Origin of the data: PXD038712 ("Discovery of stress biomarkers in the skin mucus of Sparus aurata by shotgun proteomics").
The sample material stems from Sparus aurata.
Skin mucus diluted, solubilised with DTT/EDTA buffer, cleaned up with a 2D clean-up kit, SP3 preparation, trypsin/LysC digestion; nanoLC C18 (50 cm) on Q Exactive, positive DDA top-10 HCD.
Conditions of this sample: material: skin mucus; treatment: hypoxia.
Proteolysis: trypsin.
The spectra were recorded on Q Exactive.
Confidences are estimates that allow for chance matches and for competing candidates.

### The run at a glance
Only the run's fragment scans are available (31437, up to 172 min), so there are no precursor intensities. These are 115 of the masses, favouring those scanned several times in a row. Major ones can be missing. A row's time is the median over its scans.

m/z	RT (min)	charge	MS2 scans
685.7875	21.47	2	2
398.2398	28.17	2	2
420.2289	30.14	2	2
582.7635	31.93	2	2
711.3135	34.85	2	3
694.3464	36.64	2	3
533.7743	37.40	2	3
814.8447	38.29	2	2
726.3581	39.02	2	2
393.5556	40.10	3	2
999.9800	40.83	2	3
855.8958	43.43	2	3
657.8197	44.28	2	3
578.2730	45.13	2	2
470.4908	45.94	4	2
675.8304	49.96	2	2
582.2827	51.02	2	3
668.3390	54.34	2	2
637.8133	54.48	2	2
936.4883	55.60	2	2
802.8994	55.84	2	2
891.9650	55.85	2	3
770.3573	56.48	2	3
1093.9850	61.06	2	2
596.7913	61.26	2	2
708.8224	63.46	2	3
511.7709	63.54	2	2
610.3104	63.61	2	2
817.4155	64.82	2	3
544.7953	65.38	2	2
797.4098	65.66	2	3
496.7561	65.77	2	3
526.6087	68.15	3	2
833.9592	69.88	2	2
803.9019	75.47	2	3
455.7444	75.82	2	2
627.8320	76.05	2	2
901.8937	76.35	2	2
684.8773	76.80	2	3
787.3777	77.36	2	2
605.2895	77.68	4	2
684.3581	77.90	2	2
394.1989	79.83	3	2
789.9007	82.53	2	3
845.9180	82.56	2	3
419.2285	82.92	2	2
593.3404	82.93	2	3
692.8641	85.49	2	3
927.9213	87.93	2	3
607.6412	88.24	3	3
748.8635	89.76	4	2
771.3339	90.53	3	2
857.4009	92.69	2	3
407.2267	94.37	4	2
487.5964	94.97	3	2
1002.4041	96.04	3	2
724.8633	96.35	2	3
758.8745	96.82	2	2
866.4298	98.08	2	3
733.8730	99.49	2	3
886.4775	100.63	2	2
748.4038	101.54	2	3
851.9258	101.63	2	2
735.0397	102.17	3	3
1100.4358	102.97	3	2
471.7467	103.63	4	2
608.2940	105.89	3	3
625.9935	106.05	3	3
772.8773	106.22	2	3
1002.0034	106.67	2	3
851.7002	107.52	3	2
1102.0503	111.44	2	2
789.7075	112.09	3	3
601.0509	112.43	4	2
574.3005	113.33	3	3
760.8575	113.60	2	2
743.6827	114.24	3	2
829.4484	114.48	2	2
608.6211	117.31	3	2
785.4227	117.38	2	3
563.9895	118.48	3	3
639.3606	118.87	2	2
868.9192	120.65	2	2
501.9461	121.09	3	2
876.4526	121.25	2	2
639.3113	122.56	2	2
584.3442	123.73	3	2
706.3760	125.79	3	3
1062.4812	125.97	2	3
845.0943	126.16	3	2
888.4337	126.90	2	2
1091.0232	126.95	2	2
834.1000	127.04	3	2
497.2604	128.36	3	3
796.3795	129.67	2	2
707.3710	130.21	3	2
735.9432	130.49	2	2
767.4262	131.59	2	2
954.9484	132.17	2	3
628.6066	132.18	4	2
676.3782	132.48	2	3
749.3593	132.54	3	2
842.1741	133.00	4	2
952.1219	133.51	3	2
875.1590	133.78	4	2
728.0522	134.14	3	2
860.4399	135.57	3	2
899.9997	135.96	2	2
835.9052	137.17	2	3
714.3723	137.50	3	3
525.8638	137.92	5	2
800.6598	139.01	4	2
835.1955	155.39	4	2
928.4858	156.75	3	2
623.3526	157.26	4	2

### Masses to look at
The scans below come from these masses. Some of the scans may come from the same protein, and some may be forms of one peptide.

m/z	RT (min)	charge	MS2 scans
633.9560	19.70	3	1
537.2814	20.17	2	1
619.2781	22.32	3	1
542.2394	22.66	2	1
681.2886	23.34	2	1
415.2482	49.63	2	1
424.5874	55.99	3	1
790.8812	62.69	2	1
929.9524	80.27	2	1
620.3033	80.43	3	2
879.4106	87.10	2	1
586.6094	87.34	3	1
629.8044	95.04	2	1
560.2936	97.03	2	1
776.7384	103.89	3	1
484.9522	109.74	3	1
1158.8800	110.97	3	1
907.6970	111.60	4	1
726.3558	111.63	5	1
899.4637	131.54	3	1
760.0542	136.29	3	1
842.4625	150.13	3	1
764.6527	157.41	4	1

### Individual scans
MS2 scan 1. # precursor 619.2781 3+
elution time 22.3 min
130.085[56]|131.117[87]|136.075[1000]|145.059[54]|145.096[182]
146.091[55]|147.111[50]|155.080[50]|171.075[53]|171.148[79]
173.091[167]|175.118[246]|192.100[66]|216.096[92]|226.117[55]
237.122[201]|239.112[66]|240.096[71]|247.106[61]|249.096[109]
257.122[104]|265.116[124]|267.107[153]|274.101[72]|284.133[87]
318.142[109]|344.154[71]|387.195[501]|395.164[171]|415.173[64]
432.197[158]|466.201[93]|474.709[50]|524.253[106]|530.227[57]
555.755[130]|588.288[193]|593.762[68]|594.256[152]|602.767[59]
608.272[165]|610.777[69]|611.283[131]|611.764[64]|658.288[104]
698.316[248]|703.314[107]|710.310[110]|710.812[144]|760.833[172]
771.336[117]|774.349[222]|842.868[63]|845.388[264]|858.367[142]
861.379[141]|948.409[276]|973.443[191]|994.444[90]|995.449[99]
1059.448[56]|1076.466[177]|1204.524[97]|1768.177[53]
Identified fragments: 136.075 [imm(Y)], 145.096 [a2], 155.080 [b2-H2O], 173.091 [b2], 175.118 [y1], 216.096 [int(SQ)], 237.122 [int(TY-CO)], 247.106 [int(TY-H2O)], 257.122 [int(QQ)], 265.116 [int(TY)], 318.142 [b3-H2O], 344.154 [int(SQQ)], 387.195 [y3], 474.709 [y8 2+], 524.253 [y4], 530.227 [y9-NH3 2+], 593.762 [y10-H2O 2+], 594.256 [y5-NH3], 602.767 [y10 2+], 611.283 [y5], 658.288 [y11-NH3 2+], 698.316 [y6], 710.310 [y12 2+], 710.812 [y12 2+ isotope], 760.833 [y13 2+], 861.379 [y7], 948.409 [y8], 1059.448 [y9-NH3], 1076.466 [y9], 1204.524 [y10]
Peptide matches:
1. ATYTSQQQSYSSHPDR (0.99)
From: a variant or close relative of Tripartite motif-containing protein 16-like (LOC115567801, A0A671VHI4)

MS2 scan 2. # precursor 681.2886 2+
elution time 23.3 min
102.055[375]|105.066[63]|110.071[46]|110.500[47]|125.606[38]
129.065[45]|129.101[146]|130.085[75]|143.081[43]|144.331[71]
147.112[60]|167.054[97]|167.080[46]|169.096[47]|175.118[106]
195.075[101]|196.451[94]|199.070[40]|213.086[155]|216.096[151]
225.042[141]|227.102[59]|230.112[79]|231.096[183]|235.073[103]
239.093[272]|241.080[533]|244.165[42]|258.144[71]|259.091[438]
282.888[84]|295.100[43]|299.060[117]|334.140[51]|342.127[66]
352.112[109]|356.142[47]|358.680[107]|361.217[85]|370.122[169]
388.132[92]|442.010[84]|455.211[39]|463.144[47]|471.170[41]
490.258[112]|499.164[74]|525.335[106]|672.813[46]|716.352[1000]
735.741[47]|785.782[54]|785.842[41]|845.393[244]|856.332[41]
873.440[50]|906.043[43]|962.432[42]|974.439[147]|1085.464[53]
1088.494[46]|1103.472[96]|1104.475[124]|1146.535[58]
Identified fragments: 102.055 [a1], 175.118 [y1], 227.102 [int(EP)], 231.096 [a2], 241.080 [b2-H2O], 259.091 [b2], 356.142 [int(EEP)], 358.680 [y6 2+], 361.217 [y3], 370.122 [b3-H2O], 388.132 [b3], 455.211 [int(PEEV)], 490.258 [y4], 499.164 [b4-H2O], 716.352 [y6], 845.393 [y7], 974.439 [y8], 1085.464 [y9-H2O], 1103.472 [y9], 1104.475 [y9 isotope]
Peptide matches:
1. EEEEEPEEVSR (0.99)
From: M-phase phosphoprotein 6 (mphosph6, A0A671TJ16)

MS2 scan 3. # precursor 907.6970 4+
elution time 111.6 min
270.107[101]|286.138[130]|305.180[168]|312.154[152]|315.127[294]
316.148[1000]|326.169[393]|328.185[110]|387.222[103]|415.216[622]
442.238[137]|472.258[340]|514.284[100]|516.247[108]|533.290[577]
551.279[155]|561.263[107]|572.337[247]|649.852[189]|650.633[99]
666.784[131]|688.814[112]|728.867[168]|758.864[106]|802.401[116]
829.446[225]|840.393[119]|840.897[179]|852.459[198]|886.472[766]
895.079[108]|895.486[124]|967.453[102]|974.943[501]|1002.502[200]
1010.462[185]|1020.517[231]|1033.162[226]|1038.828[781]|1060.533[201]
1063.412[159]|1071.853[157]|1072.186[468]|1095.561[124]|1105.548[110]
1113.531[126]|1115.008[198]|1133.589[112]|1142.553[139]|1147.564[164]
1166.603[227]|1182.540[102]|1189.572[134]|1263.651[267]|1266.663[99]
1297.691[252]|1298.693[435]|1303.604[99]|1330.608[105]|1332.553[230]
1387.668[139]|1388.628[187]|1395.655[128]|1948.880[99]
Identified fragments: 270.107 [int(PGD)], 305.180 [y3], 316.148 [b3], 326.169 [int(PID)], 328.185 [int(VEV)], 387.222 [a4], 415.216 [b4], 442.238 [y4], 514.284 [b5], 561.263 [int(PGDYK)], 758.864 [y13 2+], 840.393 [y14 2+], 840.897 [y14 2+ isotope], 886.472 [y8], 974.943 [y17 2+], 1010.462 [y18 2+], 1038.828 [y28 3+], 1071.853 [y29 3+], 1072.186 [y29 3+ isotope], 1388.628 [y12], 1948.880 [y17]
Peptide matches:
1. SVEVVPIDIANKDEVAPGDYKEEEDPSLFHSAK (0.90)
From: Phosphatidylinositol transfer protein beta isoform (pitpnb, A0A671UGX7)

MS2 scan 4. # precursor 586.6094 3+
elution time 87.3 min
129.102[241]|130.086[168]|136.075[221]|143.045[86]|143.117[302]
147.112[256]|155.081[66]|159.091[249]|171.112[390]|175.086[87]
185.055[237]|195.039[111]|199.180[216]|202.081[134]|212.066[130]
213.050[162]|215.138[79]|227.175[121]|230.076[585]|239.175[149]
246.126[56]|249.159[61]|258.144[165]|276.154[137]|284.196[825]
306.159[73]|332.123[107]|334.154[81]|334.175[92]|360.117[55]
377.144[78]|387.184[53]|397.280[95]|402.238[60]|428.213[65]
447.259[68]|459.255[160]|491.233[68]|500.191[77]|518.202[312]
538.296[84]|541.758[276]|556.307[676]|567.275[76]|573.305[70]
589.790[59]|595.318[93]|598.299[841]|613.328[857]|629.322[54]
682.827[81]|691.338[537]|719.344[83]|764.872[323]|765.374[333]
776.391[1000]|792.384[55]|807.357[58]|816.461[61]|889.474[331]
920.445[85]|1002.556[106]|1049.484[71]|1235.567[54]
Identified fragments: 129.102 [y1-H2O], 130.086 [y1-NH3], 136.075 [imm(Y)], 147.112 [y1], 159.091 [imm(W)], 202.081 [a2], 212.066 [b2-H2O], 213.050 [b2-NH3], 230.076 [b2], 258.144 [y2-H2O], 276.154 [y2], 360.117 [b3-NH3], 377.144 [b3], 387.184 [y3-NH3], 491.233 [y7 2+], 541.758 [y8 2+], 567.275 [y4], 589.790 [y9-NH3 2+], 598.299 [y9 2+], 682.827 [y10-NH3 2+], 691.338 [y10 2+], 764.872 [y11 2+], 765.374 [y11 2+ isotope], 807.357 [y6-H2O]
Peptide matches:
1. DNFWLTREEYQEK (0.99)
From: Actin-related protein 2 (ACTR2, A0A671XDG4)

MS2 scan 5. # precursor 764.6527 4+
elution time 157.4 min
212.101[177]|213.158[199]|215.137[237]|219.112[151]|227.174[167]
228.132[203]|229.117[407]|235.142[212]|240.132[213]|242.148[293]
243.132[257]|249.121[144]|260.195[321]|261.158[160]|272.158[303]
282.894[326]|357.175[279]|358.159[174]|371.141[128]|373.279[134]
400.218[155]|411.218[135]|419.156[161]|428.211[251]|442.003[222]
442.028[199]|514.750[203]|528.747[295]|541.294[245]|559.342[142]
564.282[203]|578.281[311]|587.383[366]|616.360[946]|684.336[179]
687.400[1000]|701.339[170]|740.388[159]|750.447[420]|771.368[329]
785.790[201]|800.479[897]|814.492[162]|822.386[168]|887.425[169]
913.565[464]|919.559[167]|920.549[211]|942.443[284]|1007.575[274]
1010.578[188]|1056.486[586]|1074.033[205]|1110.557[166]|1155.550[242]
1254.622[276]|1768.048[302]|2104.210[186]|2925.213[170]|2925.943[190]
Identified fragments: 242.148 [int(LAG)], 260.195 [y2], 357.175 [int(GADI)], 358.159 [int(VEE)], 373.279 [y3], 419.156 [int(TGEM)], 528.747 [b10 2+], 559.342 [y5], 578.281 [b11 2+], 616.360 [y6], 687.400 [y7], 771.368 [b15 2+], 800.479 [y8], 913.565 [y9], 942.443 [b9], 1056.486 [b10], 1155.550 [b11], 1254.622 [b12]
Peptide matches:
1. FPSHTIMAGNVVTGEMVEELILAGADIIK (0.90)
From: GMP reductase (GMPR2, A0A671UPA9)

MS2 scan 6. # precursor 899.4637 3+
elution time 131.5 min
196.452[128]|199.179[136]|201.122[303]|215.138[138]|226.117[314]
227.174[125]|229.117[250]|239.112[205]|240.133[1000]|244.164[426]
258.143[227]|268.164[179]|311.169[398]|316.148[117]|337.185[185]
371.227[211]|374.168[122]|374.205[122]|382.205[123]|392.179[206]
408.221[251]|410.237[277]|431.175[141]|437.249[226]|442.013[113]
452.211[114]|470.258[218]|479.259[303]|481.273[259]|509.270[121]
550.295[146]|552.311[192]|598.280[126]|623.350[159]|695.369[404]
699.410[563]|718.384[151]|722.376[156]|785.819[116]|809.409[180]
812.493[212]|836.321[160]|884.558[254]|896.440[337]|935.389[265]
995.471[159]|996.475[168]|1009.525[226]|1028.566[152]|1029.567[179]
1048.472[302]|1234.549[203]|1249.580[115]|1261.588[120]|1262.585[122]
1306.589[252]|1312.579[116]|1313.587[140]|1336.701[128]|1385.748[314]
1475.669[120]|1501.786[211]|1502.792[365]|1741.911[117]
Identified fragments: 244.164 [y2], 470.258 [y4], 598.280 [b6-NH3], 695.369 [y6], 718.384 [y13 2+], 809.409 [y7], 896.440 [y8], 1009.525 [y9], 1261.588 [b12], 1262.585 [b12 isotope], 1336.701 [y12], 1475.669 [b14]
Peptide matches:
1. QTGTNISLTETDVDVLLSNPQPEPK (0.90)
From: a variant or close relative of Tripartite motif-containing protein 16-like (LOC115567801, A0A671VHI4)

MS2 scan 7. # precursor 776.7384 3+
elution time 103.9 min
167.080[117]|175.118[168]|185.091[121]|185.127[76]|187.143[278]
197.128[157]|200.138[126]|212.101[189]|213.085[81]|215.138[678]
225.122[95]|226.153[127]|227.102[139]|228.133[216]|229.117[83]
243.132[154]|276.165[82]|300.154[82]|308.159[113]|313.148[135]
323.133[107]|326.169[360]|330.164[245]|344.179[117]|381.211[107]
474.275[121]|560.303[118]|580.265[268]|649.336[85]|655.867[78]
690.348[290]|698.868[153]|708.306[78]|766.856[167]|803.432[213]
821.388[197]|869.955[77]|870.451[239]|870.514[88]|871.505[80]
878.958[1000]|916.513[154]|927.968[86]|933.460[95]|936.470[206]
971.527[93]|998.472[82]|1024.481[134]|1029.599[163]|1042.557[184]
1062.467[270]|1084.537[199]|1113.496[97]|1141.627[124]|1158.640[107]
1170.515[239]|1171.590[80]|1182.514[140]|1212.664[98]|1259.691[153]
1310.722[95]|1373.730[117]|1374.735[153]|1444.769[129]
Identified fragments: 185.091 [int(DP-CO)], 212.101 [int(PN)], 213.085 [int(DP)], 215.138 [a2], 225.122 [b2-H2O], 229.117 [int(LD)], 243.132 [b2], 313.148 [int(PNT)], 326.169 [b3-H2O], 330.164 [int(TLD)], 344.179 [b3], 474.275 [y4], 690.348 [y6], 803.432 [y7], 869.955 [y16-H2O 2+], 870.451 [y16-NH3 2+], 878.958 [y16 2+], 916.513 [y8], 936.470 [y17 2+], 1029.599 [y9], 1158.640 [y10], 1259.691 [y11], 1373.730 [y12], 1374.735 [y12 isotope], 1444.769 [y13]
Peptide matches:
1. EITLDPNTANTQ[Deamidated]LLLSEGNRK (0.95)
From: a variant or close relative of Tripartite motif-containing protein 16-like (LOC115567801, A0A671VHI4)

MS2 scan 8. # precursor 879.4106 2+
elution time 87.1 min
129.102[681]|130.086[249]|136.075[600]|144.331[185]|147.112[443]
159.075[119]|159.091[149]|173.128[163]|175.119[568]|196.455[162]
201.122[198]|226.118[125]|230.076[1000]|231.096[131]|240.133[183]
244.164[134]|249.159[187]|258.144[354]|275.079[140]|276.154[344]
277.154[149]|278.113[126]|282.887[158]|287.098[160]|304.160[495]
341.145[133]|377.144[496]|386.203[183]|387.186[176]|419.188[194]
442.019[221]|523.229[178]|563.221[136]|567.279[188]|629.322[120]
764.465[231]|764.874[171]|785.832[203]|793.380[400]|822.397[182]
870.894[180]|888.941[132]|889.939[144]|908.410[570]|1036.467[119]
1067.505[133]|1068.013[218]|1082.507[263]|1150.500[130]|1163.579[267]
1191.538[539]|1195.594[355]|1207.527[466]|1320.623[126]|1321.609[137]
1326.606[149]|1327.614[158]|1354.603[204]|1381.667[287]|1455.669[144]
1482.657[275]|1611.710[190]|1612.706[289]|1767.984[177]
Same neutral mass as scan 4, at another charge and at about the same time. Recurring here: that scan's b2, b3, y1, y2, y4 and y11 2+.
Identified fragments: 129.102 [y1-H2O], 130.086 [y1-NH3], 136.075 [imm(Y)], 147.112 [y1], 159.091 [imm(W)], 230.076 [b2], 258.144 [y2-H2O], 276.154 [y2], 377.144 [b3], 386.203 [y3-H2O], 387.186 [y3-NH3], 563.221 [b4], 567.279 [y4], 764.874 [y11 2+], 870.894 [precursor-NH3 2+], 1082.507 [y8], 1191.538 [b9], 1195.594 [y9], 1326.606 [a10], 1327.614 [a10 isotope], 1354.603 [b10], 1381.667 [y10], 1482.657 [b11], 1611.710 [b12], 1612.706 [b12 isotope]
Peptide matches:
1. DNFWLTREEYQEK (0.99)
From: Actin-related protein 2 (ACTR2, A0A671XDG4)

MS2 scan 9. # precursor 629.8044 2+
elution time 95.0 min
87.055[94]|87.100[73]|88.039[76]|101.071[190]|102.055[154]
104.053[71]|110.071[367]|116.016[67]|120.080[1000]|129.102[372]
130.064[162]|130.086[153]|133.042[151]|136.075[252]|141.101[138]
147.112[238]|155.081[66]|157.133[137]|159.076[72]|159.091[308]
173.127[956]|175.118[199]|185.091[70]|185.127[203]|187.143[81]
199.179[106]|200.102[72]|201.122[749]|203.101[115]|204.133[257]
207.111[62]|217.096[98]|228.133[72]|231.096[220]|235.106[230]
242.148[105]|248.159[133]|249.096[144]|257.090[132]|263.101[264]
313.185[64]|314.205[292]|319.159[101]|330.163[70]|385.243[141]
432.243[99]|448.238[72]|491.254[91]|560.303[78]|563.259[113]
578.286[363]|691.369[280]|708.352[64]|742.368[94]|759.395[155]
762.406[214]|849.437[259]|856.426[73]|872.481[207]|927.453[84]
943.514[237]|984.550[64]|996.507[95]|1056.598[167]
Identified fragments: 88.039 [imm(D)], 101.071 [imm(Q)], 120.080 [imm(F)], 175.118 [y1], 235.106 [a2], 263.101 [b2], 491.254 [y4], 578.286 [y5], 691.369 [y6], 762.406 [y7], 849.437 [y8], 996.507 [y9]
Peptide matches:
1. FDFSALSSQTR (0.99)
From: Nuclear factor 1 (NFIX, A0A671XQZ3)

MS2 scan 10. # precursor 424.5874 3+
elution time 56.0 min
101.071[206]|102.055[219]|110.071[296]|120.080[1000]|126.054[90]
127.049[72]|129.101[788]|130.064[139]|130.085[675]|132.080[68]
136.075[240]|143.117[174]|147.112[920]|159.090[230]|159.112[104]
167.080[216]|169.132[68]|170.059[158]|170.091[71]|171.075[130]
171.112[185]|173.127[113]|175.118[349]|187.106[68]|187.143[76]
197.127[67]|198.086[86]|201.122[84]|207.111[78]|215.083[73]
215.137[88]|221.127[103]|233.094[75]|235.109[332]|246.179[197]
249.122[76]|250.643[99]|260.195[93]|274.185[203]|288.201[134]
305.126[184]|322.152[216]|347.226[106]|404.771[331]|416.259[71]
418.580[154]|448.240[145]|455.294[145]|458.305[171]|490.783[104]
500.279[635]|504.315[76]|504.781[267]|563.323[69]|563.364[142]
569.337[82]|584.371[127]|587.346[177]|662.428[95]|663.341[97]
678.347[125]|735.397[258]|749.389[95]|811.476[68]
Identified fragments: 101.071 [a1], 120.080 [imm(F)], 129.101 [y1-H2O], 130.085 [y1-NH3], 147.112 [y1], 198.086 [b2-H2O], 246.179 [y2], 404.771 [y7 2+], 418.580 [precursor-H2O 3+], 448.240 [b8-H2O 2+], 455.294 [y8 2+], 504.781 [b9-H2O 2+], 563.323 [b10 2+], 563.364 [int(PRPVL)], 662.428 [int(PRPVLV)]
Peptide matches:
1. QSFTPRPVLVK (0.90)
From: a variant or close relative of Tripartite motif-containing protein 16-like (LOC115567801, A0A671VHI4)

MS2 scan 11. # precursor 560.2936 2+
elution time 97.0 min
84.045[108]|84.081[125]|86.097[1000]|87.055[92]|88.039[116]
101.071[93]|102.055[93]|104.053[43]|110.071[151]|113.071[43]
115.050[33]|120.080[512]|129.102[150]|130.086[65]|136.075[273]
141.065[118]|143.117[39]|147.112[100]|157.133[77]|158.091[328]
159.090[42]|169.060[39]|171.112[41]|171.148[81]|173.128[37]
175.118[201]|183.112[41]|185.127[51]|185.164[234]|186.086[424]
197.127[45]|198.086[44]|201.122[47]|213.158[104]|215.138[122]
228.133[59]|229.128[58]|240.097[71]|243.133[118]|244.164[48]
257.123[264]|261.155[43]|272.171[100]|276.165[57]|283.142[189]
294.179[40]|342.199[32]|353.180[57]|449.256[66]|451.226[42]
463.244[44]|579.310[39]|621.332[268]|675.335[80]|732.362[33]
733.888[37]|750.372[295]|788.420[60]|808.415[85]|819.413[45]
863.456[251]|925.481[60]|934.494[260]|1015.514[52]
Identified fragments: 84.045 [imm(E-H2O)], 86.097 [imm(L/I)], 87.055 [a1], 102.055 [imm(E)], 120.080 [imm(F)], 143.117 [int(GL-CO)], 157.133 [int(AL-CO)], 158.091 [a2], 169.060 [b2-NH3], 171.112 [int(GL)], 175.118 [y1], 185.127 [int(AL)], 186.086 [b2], 215.138 [int(LE-CO)], 229.128 [a3], 240.097 [b3-NH3], 243.133 [int(LE)], 257.123 [b3], 353.180 [b4-NH3], 451.226 [y3], 621.332 [y5], 732.362 [y6-H2O], 750.372 [y6], 863.456 [y7], 934.494 [y8]
Peptide matches:
1. NAALEGLFER (0.99)
From: Proteasome subunit beta (LOC115579010, A0A671XE49)

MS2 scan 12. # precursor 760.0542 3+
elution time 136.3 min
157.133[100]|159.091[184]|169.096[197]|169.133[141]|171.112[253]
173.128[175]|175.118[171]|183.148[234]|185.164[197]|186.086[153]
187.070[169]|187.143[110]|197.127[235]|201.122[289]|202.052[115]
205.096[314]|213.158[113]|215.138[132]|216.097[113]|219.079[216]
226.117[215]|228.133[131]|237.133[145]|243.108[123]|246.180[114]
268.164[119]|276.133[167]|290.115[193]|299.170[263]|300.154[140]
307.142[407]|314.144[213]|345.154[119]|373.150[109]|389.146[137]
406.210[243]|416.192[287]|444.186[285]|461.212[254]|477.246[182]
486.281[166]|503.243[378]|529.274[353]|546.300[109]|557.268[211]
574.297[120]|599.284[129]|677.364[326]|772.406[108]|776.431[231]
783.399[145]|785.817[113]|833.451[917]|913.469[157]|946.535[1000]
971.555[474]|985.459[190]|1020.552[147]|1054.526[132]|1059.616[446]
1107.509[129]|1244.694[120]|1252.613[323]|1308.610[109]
Identified fragments: 171.112 [b2], 187.143 [y3 2+], 299.170 [b3], 486.281 [y8 2+], 913.469 [b8], 971.555 [y8], 1054.526 [y17 2+]
Peptide matches:
1. AVQLDRETFSC[Carbamidomethyl]PIC[Carbamidomethyl]LDLLK (0.90)
From: Tripartite motif-containing protein 16-like (LOC115567801, A0A671VHI4)
Probably co-isolated: FGANAILGVSLAVC[Carbamidomethyl]K [z=2] - 205.096 [b2], 276.133 [b3], 307.142 [y2], 406.210 [y3], 461.212 [b5], 477.246 [y4], 574.297 [b6], 677.364 [y6], 776.431 [y7], 833.451 [y8], 946.535 [y9], 1059.616 [y10], 1244.694 [y12]

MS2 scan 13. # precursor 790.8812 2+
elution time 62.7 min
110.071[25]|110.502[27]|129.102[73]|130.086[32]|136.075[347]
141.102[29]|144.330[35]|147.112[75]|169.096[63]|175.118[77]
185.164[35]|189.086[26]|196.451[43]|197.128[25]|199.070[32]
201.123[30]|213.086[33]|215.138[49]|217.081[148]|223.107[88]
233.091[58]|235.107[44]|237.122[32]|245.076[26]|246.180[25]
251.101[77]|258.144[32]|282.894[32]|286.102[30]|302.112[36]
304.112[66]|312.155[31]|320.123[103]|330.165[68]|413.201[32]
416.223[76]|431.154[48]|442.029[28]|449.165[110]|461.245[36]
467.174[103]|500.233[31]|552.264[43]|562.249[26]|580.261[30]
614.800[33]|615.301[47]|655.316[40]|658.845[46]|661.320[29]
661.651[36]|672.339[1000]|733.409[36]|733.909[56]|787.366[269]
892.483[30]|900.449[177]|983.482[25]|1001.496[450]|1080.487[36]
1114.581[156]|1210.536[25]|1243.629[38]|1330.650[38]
Identified fragments: 136.075 [imm(Y)], 175.118 [y1], 189.086 [int(SE-CO)], 197.128 [int(IT-H2O)], 199.070 [int(SE-H2O)], 213.086 [int(DP)], 215.138 [int(IT)], 217.081 [int(SE)], 223.107 [a2], 233.091 [b2-H2O], 251.101 [b2], 286.102 [int(SSE-H2O)], 304.112 [int(SSE)], 312.155 [int(SEI-H2O)], 320.123 [b3-H2O], 330.165 [int(SEI)], 449.165 [b4-H2O], 461.245 [y4], 467.174 [b4], 552.264 [a5], 562.249 [b5-H2O], 580.261 [b5], 655.316 [y6-NH3], 672.339 [y6], 787.366 [y7], 900.449 [y8], 983.482 [y9-H2O], 1001.496 [y9], 1114.581 [y10], 1243.629 [y11], 1330.650 [y12]
Peptide matches:
1. YSSEITLDPNTANR (0.99)
From: a variant or close relative of Tripartite motif-containing protein 16-like (LOC115567801, A0A671VHI4)

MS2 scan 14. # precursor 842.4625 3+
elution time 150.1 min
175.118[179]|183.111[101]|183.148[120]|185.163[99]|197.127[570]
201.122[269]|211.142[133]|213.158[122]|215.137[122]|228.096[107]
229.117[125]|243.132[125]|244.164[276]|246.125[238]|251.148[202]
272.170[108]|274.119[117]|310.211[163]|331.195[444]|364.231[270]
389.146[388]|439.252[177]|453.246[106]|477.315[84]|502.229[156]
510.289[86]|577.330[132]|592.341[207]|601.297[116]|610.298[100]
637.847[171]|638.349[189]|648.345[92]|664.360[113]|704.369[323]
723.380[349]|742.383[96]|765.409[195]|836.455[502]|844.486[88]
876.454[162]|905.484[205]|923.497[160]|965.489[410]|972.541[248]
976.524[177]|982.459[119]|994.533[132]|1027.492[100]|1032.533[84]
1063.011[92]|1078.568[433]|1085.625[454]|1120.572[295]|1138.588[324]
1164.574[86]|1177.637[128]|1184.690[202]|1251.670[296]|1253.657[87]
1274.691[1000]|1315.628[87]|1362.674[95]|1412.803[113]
Identified fragments: 183.111 [int(LS-H2O)], 183.148 [int(LP-CO)], 185.163 [int(VI-CO)], 197.127 [int(PV)], 201.122 [int(LS)], 211.142 [int(LP)], 213.158 [int(VI)], 215.137 [int(IE-CO)], 229.117 [int(ID)], 243.132 [int(IE)], 244.164 [y2], 251.148 [b2], 310.211 [int(LPV)], 331.195 [y3], 364.231 [b3], 439.252 [int(PVIE)], 453.246 [b8-H2O 2+], 477.315 [b4], 510.289 [int(PVIEA)], 577.330 [y5], 592.341 [b5], 637.847 [y12 2+], 638.349 [y12 2+ isotope], 664.360 [y6], 723.380 [b6], 765.409 [y7], 905.484 [b8-H2O], 923.497 [b8], 965.489 [y9], 976.524 [b9-H2O], 994.533 [b9], 1078.568 [y10], 1120.572 [b11-H2O], 1138.588 [b11], 1177.637 [y11], 1251.670 [b12], 1274.691 [y12]
Peptide matches:
1. IHLIDMLSASGLPVIEATSFVSPK (0.99)
From: hydroxymethylglutaryl-CoA lyase (HMGCL, A0A671W7H6)

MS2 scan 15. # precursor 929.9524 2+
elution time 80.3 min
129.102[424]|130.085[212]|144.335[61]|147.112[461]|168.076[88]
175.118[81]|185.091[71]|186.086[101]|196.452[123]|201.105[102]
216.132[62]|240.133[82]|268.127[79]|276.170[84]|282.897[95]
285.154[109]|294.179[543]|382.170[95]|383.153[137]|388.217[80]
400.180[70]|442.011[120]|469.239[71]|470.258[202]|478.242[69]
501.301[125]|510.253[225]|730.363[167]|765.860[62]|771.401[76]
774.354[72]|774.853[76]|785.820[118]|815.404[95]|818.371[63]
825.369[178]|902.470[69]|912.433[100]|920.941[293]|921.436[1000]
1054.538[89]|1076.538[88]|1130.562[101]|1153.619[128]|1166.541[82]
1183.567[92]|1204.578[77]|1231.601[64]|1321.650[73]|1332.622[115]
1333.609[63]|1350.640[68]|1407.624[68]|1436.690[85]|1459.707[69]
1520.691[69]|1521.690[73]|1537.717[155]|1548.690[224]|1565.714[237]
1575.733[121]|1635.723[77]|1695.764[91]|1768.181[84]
Identified fragments: 129.102 [y1-H2O], 130.085 [y1-NH3], 147.112 [y1], 168.076 [b2-H2O], 186.086 [b2], 268.127 [b3-NH3], 276.170 [y2-H2O], 285.154 [b3], 294.179 [y2], 382.170 [b4-H2O], 383.153 [b4-NH3], 400.180 [b4], 510.253 [y4], 730.363 [y11 2+], 774.354 [b13-H2O 2+], 774.853 [b13-NH3 2+], 815.404 [b7-NH3], 920.941 [precursor-H2O 2+], 921.436 [precursor-NH3 2+], 1166.541 [y9-NH3], 1183.567 [y9], 1332.622 [b11-NH3], 1459.707 [y11], 1537.717 [a13], 1548.690 [b13-NH3], 1565.714 [b13], 1695.764 [b14-NH3]
Peptide matches:
1. QGVDYIRPYQESEFK (0.99)
From: Proteasome subunit beta (LOC115579010, A0A671XE49)

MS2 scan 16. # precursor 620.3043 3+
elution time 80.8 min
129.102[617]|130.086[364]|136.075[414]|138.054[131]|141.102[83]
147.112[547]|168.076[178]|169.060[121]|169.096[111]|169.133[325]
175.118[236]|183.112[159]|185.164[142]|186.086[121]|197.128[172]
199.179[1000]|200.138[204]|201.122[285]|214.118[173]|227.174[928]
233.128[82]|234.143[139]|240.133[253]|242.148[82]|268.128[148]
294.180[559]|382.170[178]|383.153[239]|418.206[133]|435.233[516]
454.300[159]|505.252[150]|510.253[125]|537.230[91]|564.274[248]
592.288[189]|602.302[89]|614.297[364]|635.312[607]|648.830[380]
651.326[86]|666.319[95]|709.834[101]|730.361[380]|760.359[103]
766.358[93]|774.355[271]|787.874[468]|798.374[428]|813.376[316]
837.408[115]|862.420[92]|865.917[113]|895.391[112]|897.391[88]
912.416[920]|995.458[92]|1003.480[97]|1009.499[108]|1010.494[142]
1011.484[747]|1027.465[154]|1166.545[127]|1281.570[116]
Same neutral mass as scan 15, at another charge. Shared peaks include that scan's b2, y1, y2, y4 and y11 2+.
Identified fragments: 129.102 [y1-H2O], 130.086 [y1-NH3], 136.075 [imm(Y)], 147.112 [y1], 168.076 [b2-H2O], 169.060 [b2-NH3], 186.086 [b2], 268.128 [b3-NH3], 294.180 [y2], 382.170 [b4-H2O], 383.153 [b4-NH3], 510.253 [y4], 592.288 [y9 2+], 614.297 [precursor-H2O 3+], 648.830 [y10 2+], 666.319 [b11-H2O 2+], 709.834 [b12-H2O 2+], 730.361 [y11 2+], 774.355 [b13-H2O 2+], 787.874 [y12 2+], 837.408 [y13 2+], 865.917 [y14 2+], 1027.465 [y8], 1166.545 [y9-NH3]
Peptide matches:
1. QGVDYIRPYQESEFK (0.99)
From: Proteasome subunit beta (LOC115579010, A0A671XE49)

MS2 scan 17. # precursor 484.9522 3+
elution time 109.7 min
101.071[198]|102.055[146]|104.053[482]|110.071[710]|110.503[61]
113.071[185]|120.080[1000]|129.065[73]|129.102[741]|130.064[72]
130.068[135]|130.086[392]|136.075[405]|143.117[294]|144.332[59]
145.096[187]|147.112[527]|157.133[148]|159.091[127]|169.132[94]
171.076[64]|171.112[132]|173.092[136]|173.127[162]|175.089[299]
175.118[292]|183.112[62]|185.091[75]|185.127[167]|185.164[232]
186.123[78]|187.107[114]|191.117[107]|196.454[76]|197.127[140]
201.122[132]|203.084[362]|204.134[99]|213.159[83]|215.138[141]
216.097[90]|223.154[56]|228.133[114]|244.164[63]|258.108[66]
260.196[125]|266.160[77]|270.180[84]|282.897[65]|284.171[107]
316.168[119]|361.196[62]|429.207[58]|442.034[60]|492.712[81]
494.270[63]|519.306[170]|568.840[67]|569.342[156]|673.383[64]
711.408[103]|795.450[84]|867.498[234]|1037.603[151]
Identified fragments: none
Peptide matches: no peptide assigned

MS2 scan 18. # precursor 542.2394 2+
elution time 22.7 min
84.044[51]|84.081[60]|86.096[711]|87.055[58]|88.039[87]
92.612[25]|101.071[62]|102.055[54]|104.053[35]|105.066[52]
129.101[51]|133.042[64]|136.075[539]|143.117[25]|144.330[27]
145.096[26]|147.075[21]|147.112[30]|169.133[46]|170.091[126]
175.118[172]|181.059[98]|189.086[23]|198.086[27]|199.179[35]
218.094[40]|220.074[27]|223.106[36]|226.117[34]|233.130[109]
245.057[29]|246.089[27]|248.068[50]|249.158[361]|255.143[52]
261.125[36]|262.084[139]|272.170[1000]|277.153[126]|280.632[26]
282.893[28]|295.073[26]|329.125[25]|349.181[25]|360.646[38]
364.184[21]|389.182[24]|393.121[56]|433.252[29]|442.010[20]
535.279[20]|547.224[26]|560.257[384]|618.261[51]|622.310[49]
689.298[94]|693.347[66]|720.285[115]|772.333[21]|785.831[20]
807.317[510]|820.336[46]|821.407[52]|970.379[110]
Identified fragments: 84.044 [imm(Q-NH3)], 86.096 [imm(L/I)], 101.071 [imm(Q)], 133.042 [imm(C(cam))], 136.075 [imm(Y)], 175.118 [y1], 220.074 [int(SC[Carbamidomethyl]-CO)], 226.117 [int(PQ)], 248.068 [int(SC[Carbamidomethyl])], 249.158 [a2], 277.153 [b2], 280.632 [y4 2+], 360.646 [y5 2+], 364.184 [b3], 560.257 [y4], 720.285 [y5], 807.317 [y6], 970.379 [y7]
Peptide matches:
1. IYSC[Carbamidomethyl]PQC[Carbamidomethyl]R (0.99)
From: a variant or close relative of Tripartite motif-containing protein 16-like (LOC115567801, A0A671VHI4)
Probably co-isolated: NM[Oxidation]MAAC[Carbamidomethyl]DPR [z=2] - 262.084 [b2], 272.170 [y2], 393.121 [b3], 547.224 [y4], 618.261 [y5], 689.298 [y6], 820.336 [y7]

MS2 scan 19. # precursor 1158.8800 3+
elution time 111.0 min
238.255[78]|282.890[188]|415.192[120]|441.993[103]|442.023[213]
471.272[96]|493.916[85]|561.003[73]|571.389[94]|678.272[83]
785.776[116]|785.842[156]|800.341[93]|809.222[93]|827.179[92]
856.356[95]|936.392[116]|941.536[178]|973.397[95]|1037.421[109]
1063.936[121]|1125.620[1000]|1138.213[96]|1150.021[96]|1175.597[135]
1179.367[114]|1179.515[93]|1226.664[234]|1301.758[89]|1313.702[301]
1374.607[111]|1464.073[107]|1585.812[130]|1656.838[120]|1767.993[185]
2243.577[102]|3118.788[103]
Identified fragments: none
Peptide matches: unidentified

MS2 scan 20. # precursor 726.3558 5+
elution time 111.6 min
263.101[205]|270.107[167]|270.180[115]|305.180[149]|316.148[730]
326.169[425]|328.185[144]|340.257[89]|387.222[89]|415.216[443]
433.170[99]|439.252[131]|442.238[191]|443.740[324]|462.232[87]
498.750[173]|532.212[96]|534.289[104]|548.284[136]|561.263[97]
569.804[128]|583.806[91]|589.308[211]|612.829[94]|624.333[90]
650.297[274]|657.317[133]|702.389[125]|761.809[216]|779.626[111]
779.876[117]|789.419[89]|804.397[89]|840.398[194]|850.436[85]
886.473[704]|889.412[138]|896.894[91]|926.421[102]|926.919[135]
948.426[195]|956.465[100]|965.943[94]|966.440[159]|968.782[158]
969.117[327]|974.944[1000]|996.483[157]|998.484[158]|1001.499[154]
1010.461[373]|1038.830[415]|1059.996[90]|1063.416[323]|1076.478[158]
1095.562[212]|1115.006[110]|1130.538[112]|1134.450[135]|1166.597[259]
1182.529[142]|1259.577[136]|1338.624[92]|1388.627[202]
Same neutral mass as scan 3, at another charge and at about the same time. Recurring here: that scan's y3, y4, y8, y12, y14 2+, y17 2+, y18 2+ and y28 3+.
Identified fragments: 270.107 [int(PGD)], 305.180 [y3], 316.148 [b3], 326.169 [int(PID)], 328.185 [int(VEV)], 387.222 [a4], 415.216 [b4], 433.170 [int(PGDY)], 439.252 [int(PIDI)], 442.238 [y4], 443.740 [y8 2+], 561.263 [int(PGDYK)], 589.308 [y5], 624.333 [int(PIDIAN)], 650.297 [y17 3+], 702.389 [y6], 789.419 [y7], 840.398 [y14 2+], 886.473 [y8], 926.421 [y16 2+], 926.919 [y16 2+ isotope], 965.943 [y17-H2O 2+], 966.440 [y17-NH3 2+], 968.782 [y26 3+], 969.117 [y26 3+ isotope], 974.944 [y17 2+], 1001.499 [y9], 1010.461 [y18 2+], 1038.830 [y28 3+], 1059.996 [y19 2+], 1130.538 [y10], 1259.577 [y11], 1338.624 [y24 2+], 1388.627 [y12]
Peptide matches:
1. SVEVVPIDIANKDEVAPGDYKEEEDPSLFHSAK (0.90)
From: Phosphatidylinositol transfer protein beta isoform (pitpnb, A0A671UGX7)

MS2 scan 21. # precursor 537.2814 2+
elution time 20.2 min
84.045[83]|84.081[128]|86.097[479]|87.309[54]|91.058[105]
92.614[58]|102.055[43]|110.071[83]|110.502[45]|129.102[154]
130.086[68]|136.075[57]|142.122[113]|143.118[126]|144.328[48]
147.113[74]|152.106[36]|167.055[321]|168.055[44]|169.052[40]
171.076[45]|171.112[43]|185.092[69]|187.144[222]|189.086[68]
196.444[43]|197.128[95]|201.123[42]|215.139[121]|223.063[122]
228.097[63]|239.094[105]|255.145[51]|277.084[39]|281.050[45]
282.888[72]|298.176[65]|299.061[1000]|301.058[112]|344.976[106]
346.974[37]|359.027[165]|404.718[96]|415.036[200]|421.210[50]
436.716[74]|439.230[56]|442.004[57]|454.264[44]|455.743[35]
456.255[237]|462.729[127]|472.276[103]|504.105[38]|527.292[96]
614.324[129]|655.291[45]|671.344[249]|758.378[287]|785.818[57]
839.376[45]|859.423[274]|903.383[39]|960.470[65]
Identified fragments: 86.097 [imm(L/I)], 187.144 [a2], 197.128 [b2-H2O], 215.139 [b2], 255.145 [y2-NH3], 298.176 [b3-H2O], 421.210 [y9-H2O 2+], 439.230 [y4-NH3], 456.255 [y4], 527.292 [y5], 614.324 [y6], 671.344 [y7], 758.378 [y8], 859.423 [y9], 960.470 [y10]
Peptide matches:
1. LTTSGSAPSPR (0.99)
From: Kelch domain containing 4 (KLHDC4, A0A671UUZ0)

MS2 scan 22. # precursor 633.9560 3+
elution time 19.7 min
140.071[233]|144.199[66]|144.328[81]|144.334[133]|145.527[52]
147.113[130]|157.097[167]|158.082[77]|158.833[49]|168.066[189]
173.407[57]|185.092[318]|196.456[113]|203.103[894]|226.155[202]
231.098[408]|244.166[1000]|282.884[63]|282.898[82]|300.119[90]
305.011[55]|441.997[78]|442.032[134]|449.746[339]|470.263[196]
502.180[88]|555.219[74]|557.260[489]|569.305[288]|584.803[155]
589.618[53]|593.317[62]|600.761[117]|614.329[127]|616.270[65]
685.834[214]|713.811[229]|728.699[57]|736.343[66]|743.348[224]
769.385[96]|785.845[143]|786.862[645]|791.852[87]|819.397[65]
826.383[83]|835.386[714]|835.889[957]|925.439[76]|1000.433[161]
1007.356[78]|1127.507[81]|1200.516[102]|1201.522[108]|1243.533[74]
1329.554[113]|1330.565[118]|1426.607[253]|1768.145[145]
Identified fragments: 147.113 [y1], 157.097 [int(PS-CO)], 185.092 [int(PS)], 203.103 [a2], 226.155 [y2-H2O], 231.098 [b2], 244.166 [y2], 300.119 [int(PSD)], 470.263 [y4], 502.180 [int(PSDSD)], 557.260 [y15 3+], 584.803 [y10 2+], 685.834 [y12 2+], 743.348 [y13 2+], 786.862 [y14 2+], 826.383 [y15-H2O 2+], 835.386 [y15 2+], 835.889 [y15 2+ isotope]
Peptide matches:
1. TEPSDSDTSQRPEPEPK (0.99)
From: PH domain-containing protein (A0A671Y2C9)

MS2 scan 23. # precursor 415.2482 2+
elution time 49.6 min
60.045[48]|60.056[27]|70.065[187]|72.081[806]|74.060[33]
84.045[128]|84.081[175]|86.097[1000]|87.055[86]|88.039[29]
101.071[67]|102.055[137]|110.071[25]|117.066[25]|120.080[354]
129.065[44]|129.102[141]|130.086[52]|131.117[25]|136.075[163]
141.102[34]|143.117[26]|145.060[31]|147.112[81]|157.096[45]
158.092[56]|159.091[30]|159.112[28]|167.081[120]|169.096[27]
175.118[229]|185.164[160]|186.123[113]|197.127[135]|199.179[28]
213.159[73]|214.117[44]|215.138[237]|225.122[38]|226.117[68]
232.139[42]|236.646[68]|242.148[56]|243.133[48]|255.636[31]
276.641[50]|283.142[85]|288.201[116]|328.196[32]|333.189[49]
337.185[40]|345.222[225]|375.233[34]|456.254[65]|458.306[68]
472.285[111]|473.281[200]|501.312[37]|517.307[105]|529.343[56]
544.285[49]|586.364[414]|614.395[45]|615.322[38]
Identified fragments: 60.045 [imm(S)], 72.081 [imm(V)], 86.097 [imm(L/I)], 101.071 [int(GA-CO)], 117.066 [a2], 129.065 [int(GA)], 129.102 [int(VG-CO)], 145.060 [b2], 157.096 [int(VG)], 158.092 [y1-NH3], 175.118 [y1], 226.117 [b3-H2O], 232.139 [y2], 242.148 [int(GAI)], 283.142 [b4-H2O], 328.196 [y3-NH3], 345.222 [y3], 458.306 [y4], 529.343 [y5], 586.364 [y6]
Peptide matches:
1. GSVGAILGR (0.99)
From: ATP-binding cassette sub-family E member 1 (ABCE1, A0A671TQV9)

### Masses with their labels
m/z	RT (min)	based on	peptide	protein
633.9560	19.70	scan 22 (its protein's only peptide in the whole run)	TEPSDSDTSQRPEPEPK	PH domain-containing protein (A0A671Y2C9) (rests on one peptide)
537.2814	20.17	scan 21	LTTSGSAPSPR	KLHDC4
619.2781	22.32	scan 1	ATYTSQQQSYSSHPDR	a variant or close relative of Tripartite motif-containing protein 16-like (A0A671VHI4)
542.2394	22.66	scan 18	IYSC[Carbamidomethyl]PQC[Carbamidomethyl]R	a variant or close relative of Tripartite motif-containing protein 16-like (A0A671VHI4)
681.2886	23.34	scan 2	EEEEEPEEVSR	mphosph6
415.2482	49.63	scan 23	GSVGAILGR	ABCE1
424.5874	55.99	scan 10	QSFTPRPVLVK	a variant or close relative of Tripartite motif-containing protein 16-like (A0A671VHI4)
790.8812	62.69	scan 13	YSSEITLDPNTANR	a variant or close relative of Tripartite motif-containing protein 16-like (A0A671VHI4)
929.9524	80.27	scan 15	QGVDYIRPYQESEFK	Proteasome subunit beta (A0A671XE49)
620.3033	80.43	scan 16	QGVDYIRPYQESEFK	Proteasome subunit beta (A0A671XE49)
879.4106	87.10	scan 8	DNFWLTREEYQEK	ACTR2
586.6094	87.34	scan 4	DNFWLTREEYQEK	ACTR2
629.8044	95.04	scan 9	FDFSALSSQTR	NFIX
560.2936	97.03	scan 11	NAALEGLFER	Proteasome subunit beta (A0A671XE49)
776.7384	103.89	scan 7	EITLDPNTANTQ[Deamidated]LLLSEGNRK	a variant or close relative of Tripartite motif-containing protein 16-like (A0A671VHI4)
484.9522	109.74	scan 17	no label	-
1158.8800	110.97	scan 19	no label	-
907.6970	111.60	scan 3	SVEVVPIDIANKDEVAPGDYKEEEDPSLFHSAK	pitpnb
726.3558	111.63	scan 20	SVEVVPIDIANKDEVAPGDYKEEEDPSLFHSAK	pitpnb
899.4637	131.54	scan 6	QTGTNISLTETDVDVLLSNPQPEPK	a variant or close relative of Tripartite motif-containing protein 16-like (A0A671VHI4)
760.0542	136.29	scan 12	AVQLDRETFSC[Carbamidomethyl]PIC[Carbamidomethyl]LDLLK	Tripartite motif-containing protein 16-like (A0A671VHI4)
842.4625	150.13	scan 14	IHLIDMLSASGLPVIEATSFVSPK	HMGCL
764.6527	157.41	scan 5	FPSHTIMAGNVVTGEMVEELILAGADIIK	GMPR2

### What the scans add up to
- Scans 1, 6, 7, 10, 12, 13 and 18: 7 peptides of Tripartite motif-containing protein 16-like (LOC115567801, A0A671VHI4) or of its close relatives.
- Scans 11, 15 and 16: 2 peptides of Proteasome subunit beta (LOC115579010, A0A671XE49). These scans cover residues 22-31 and 222-236 of its 275 residues.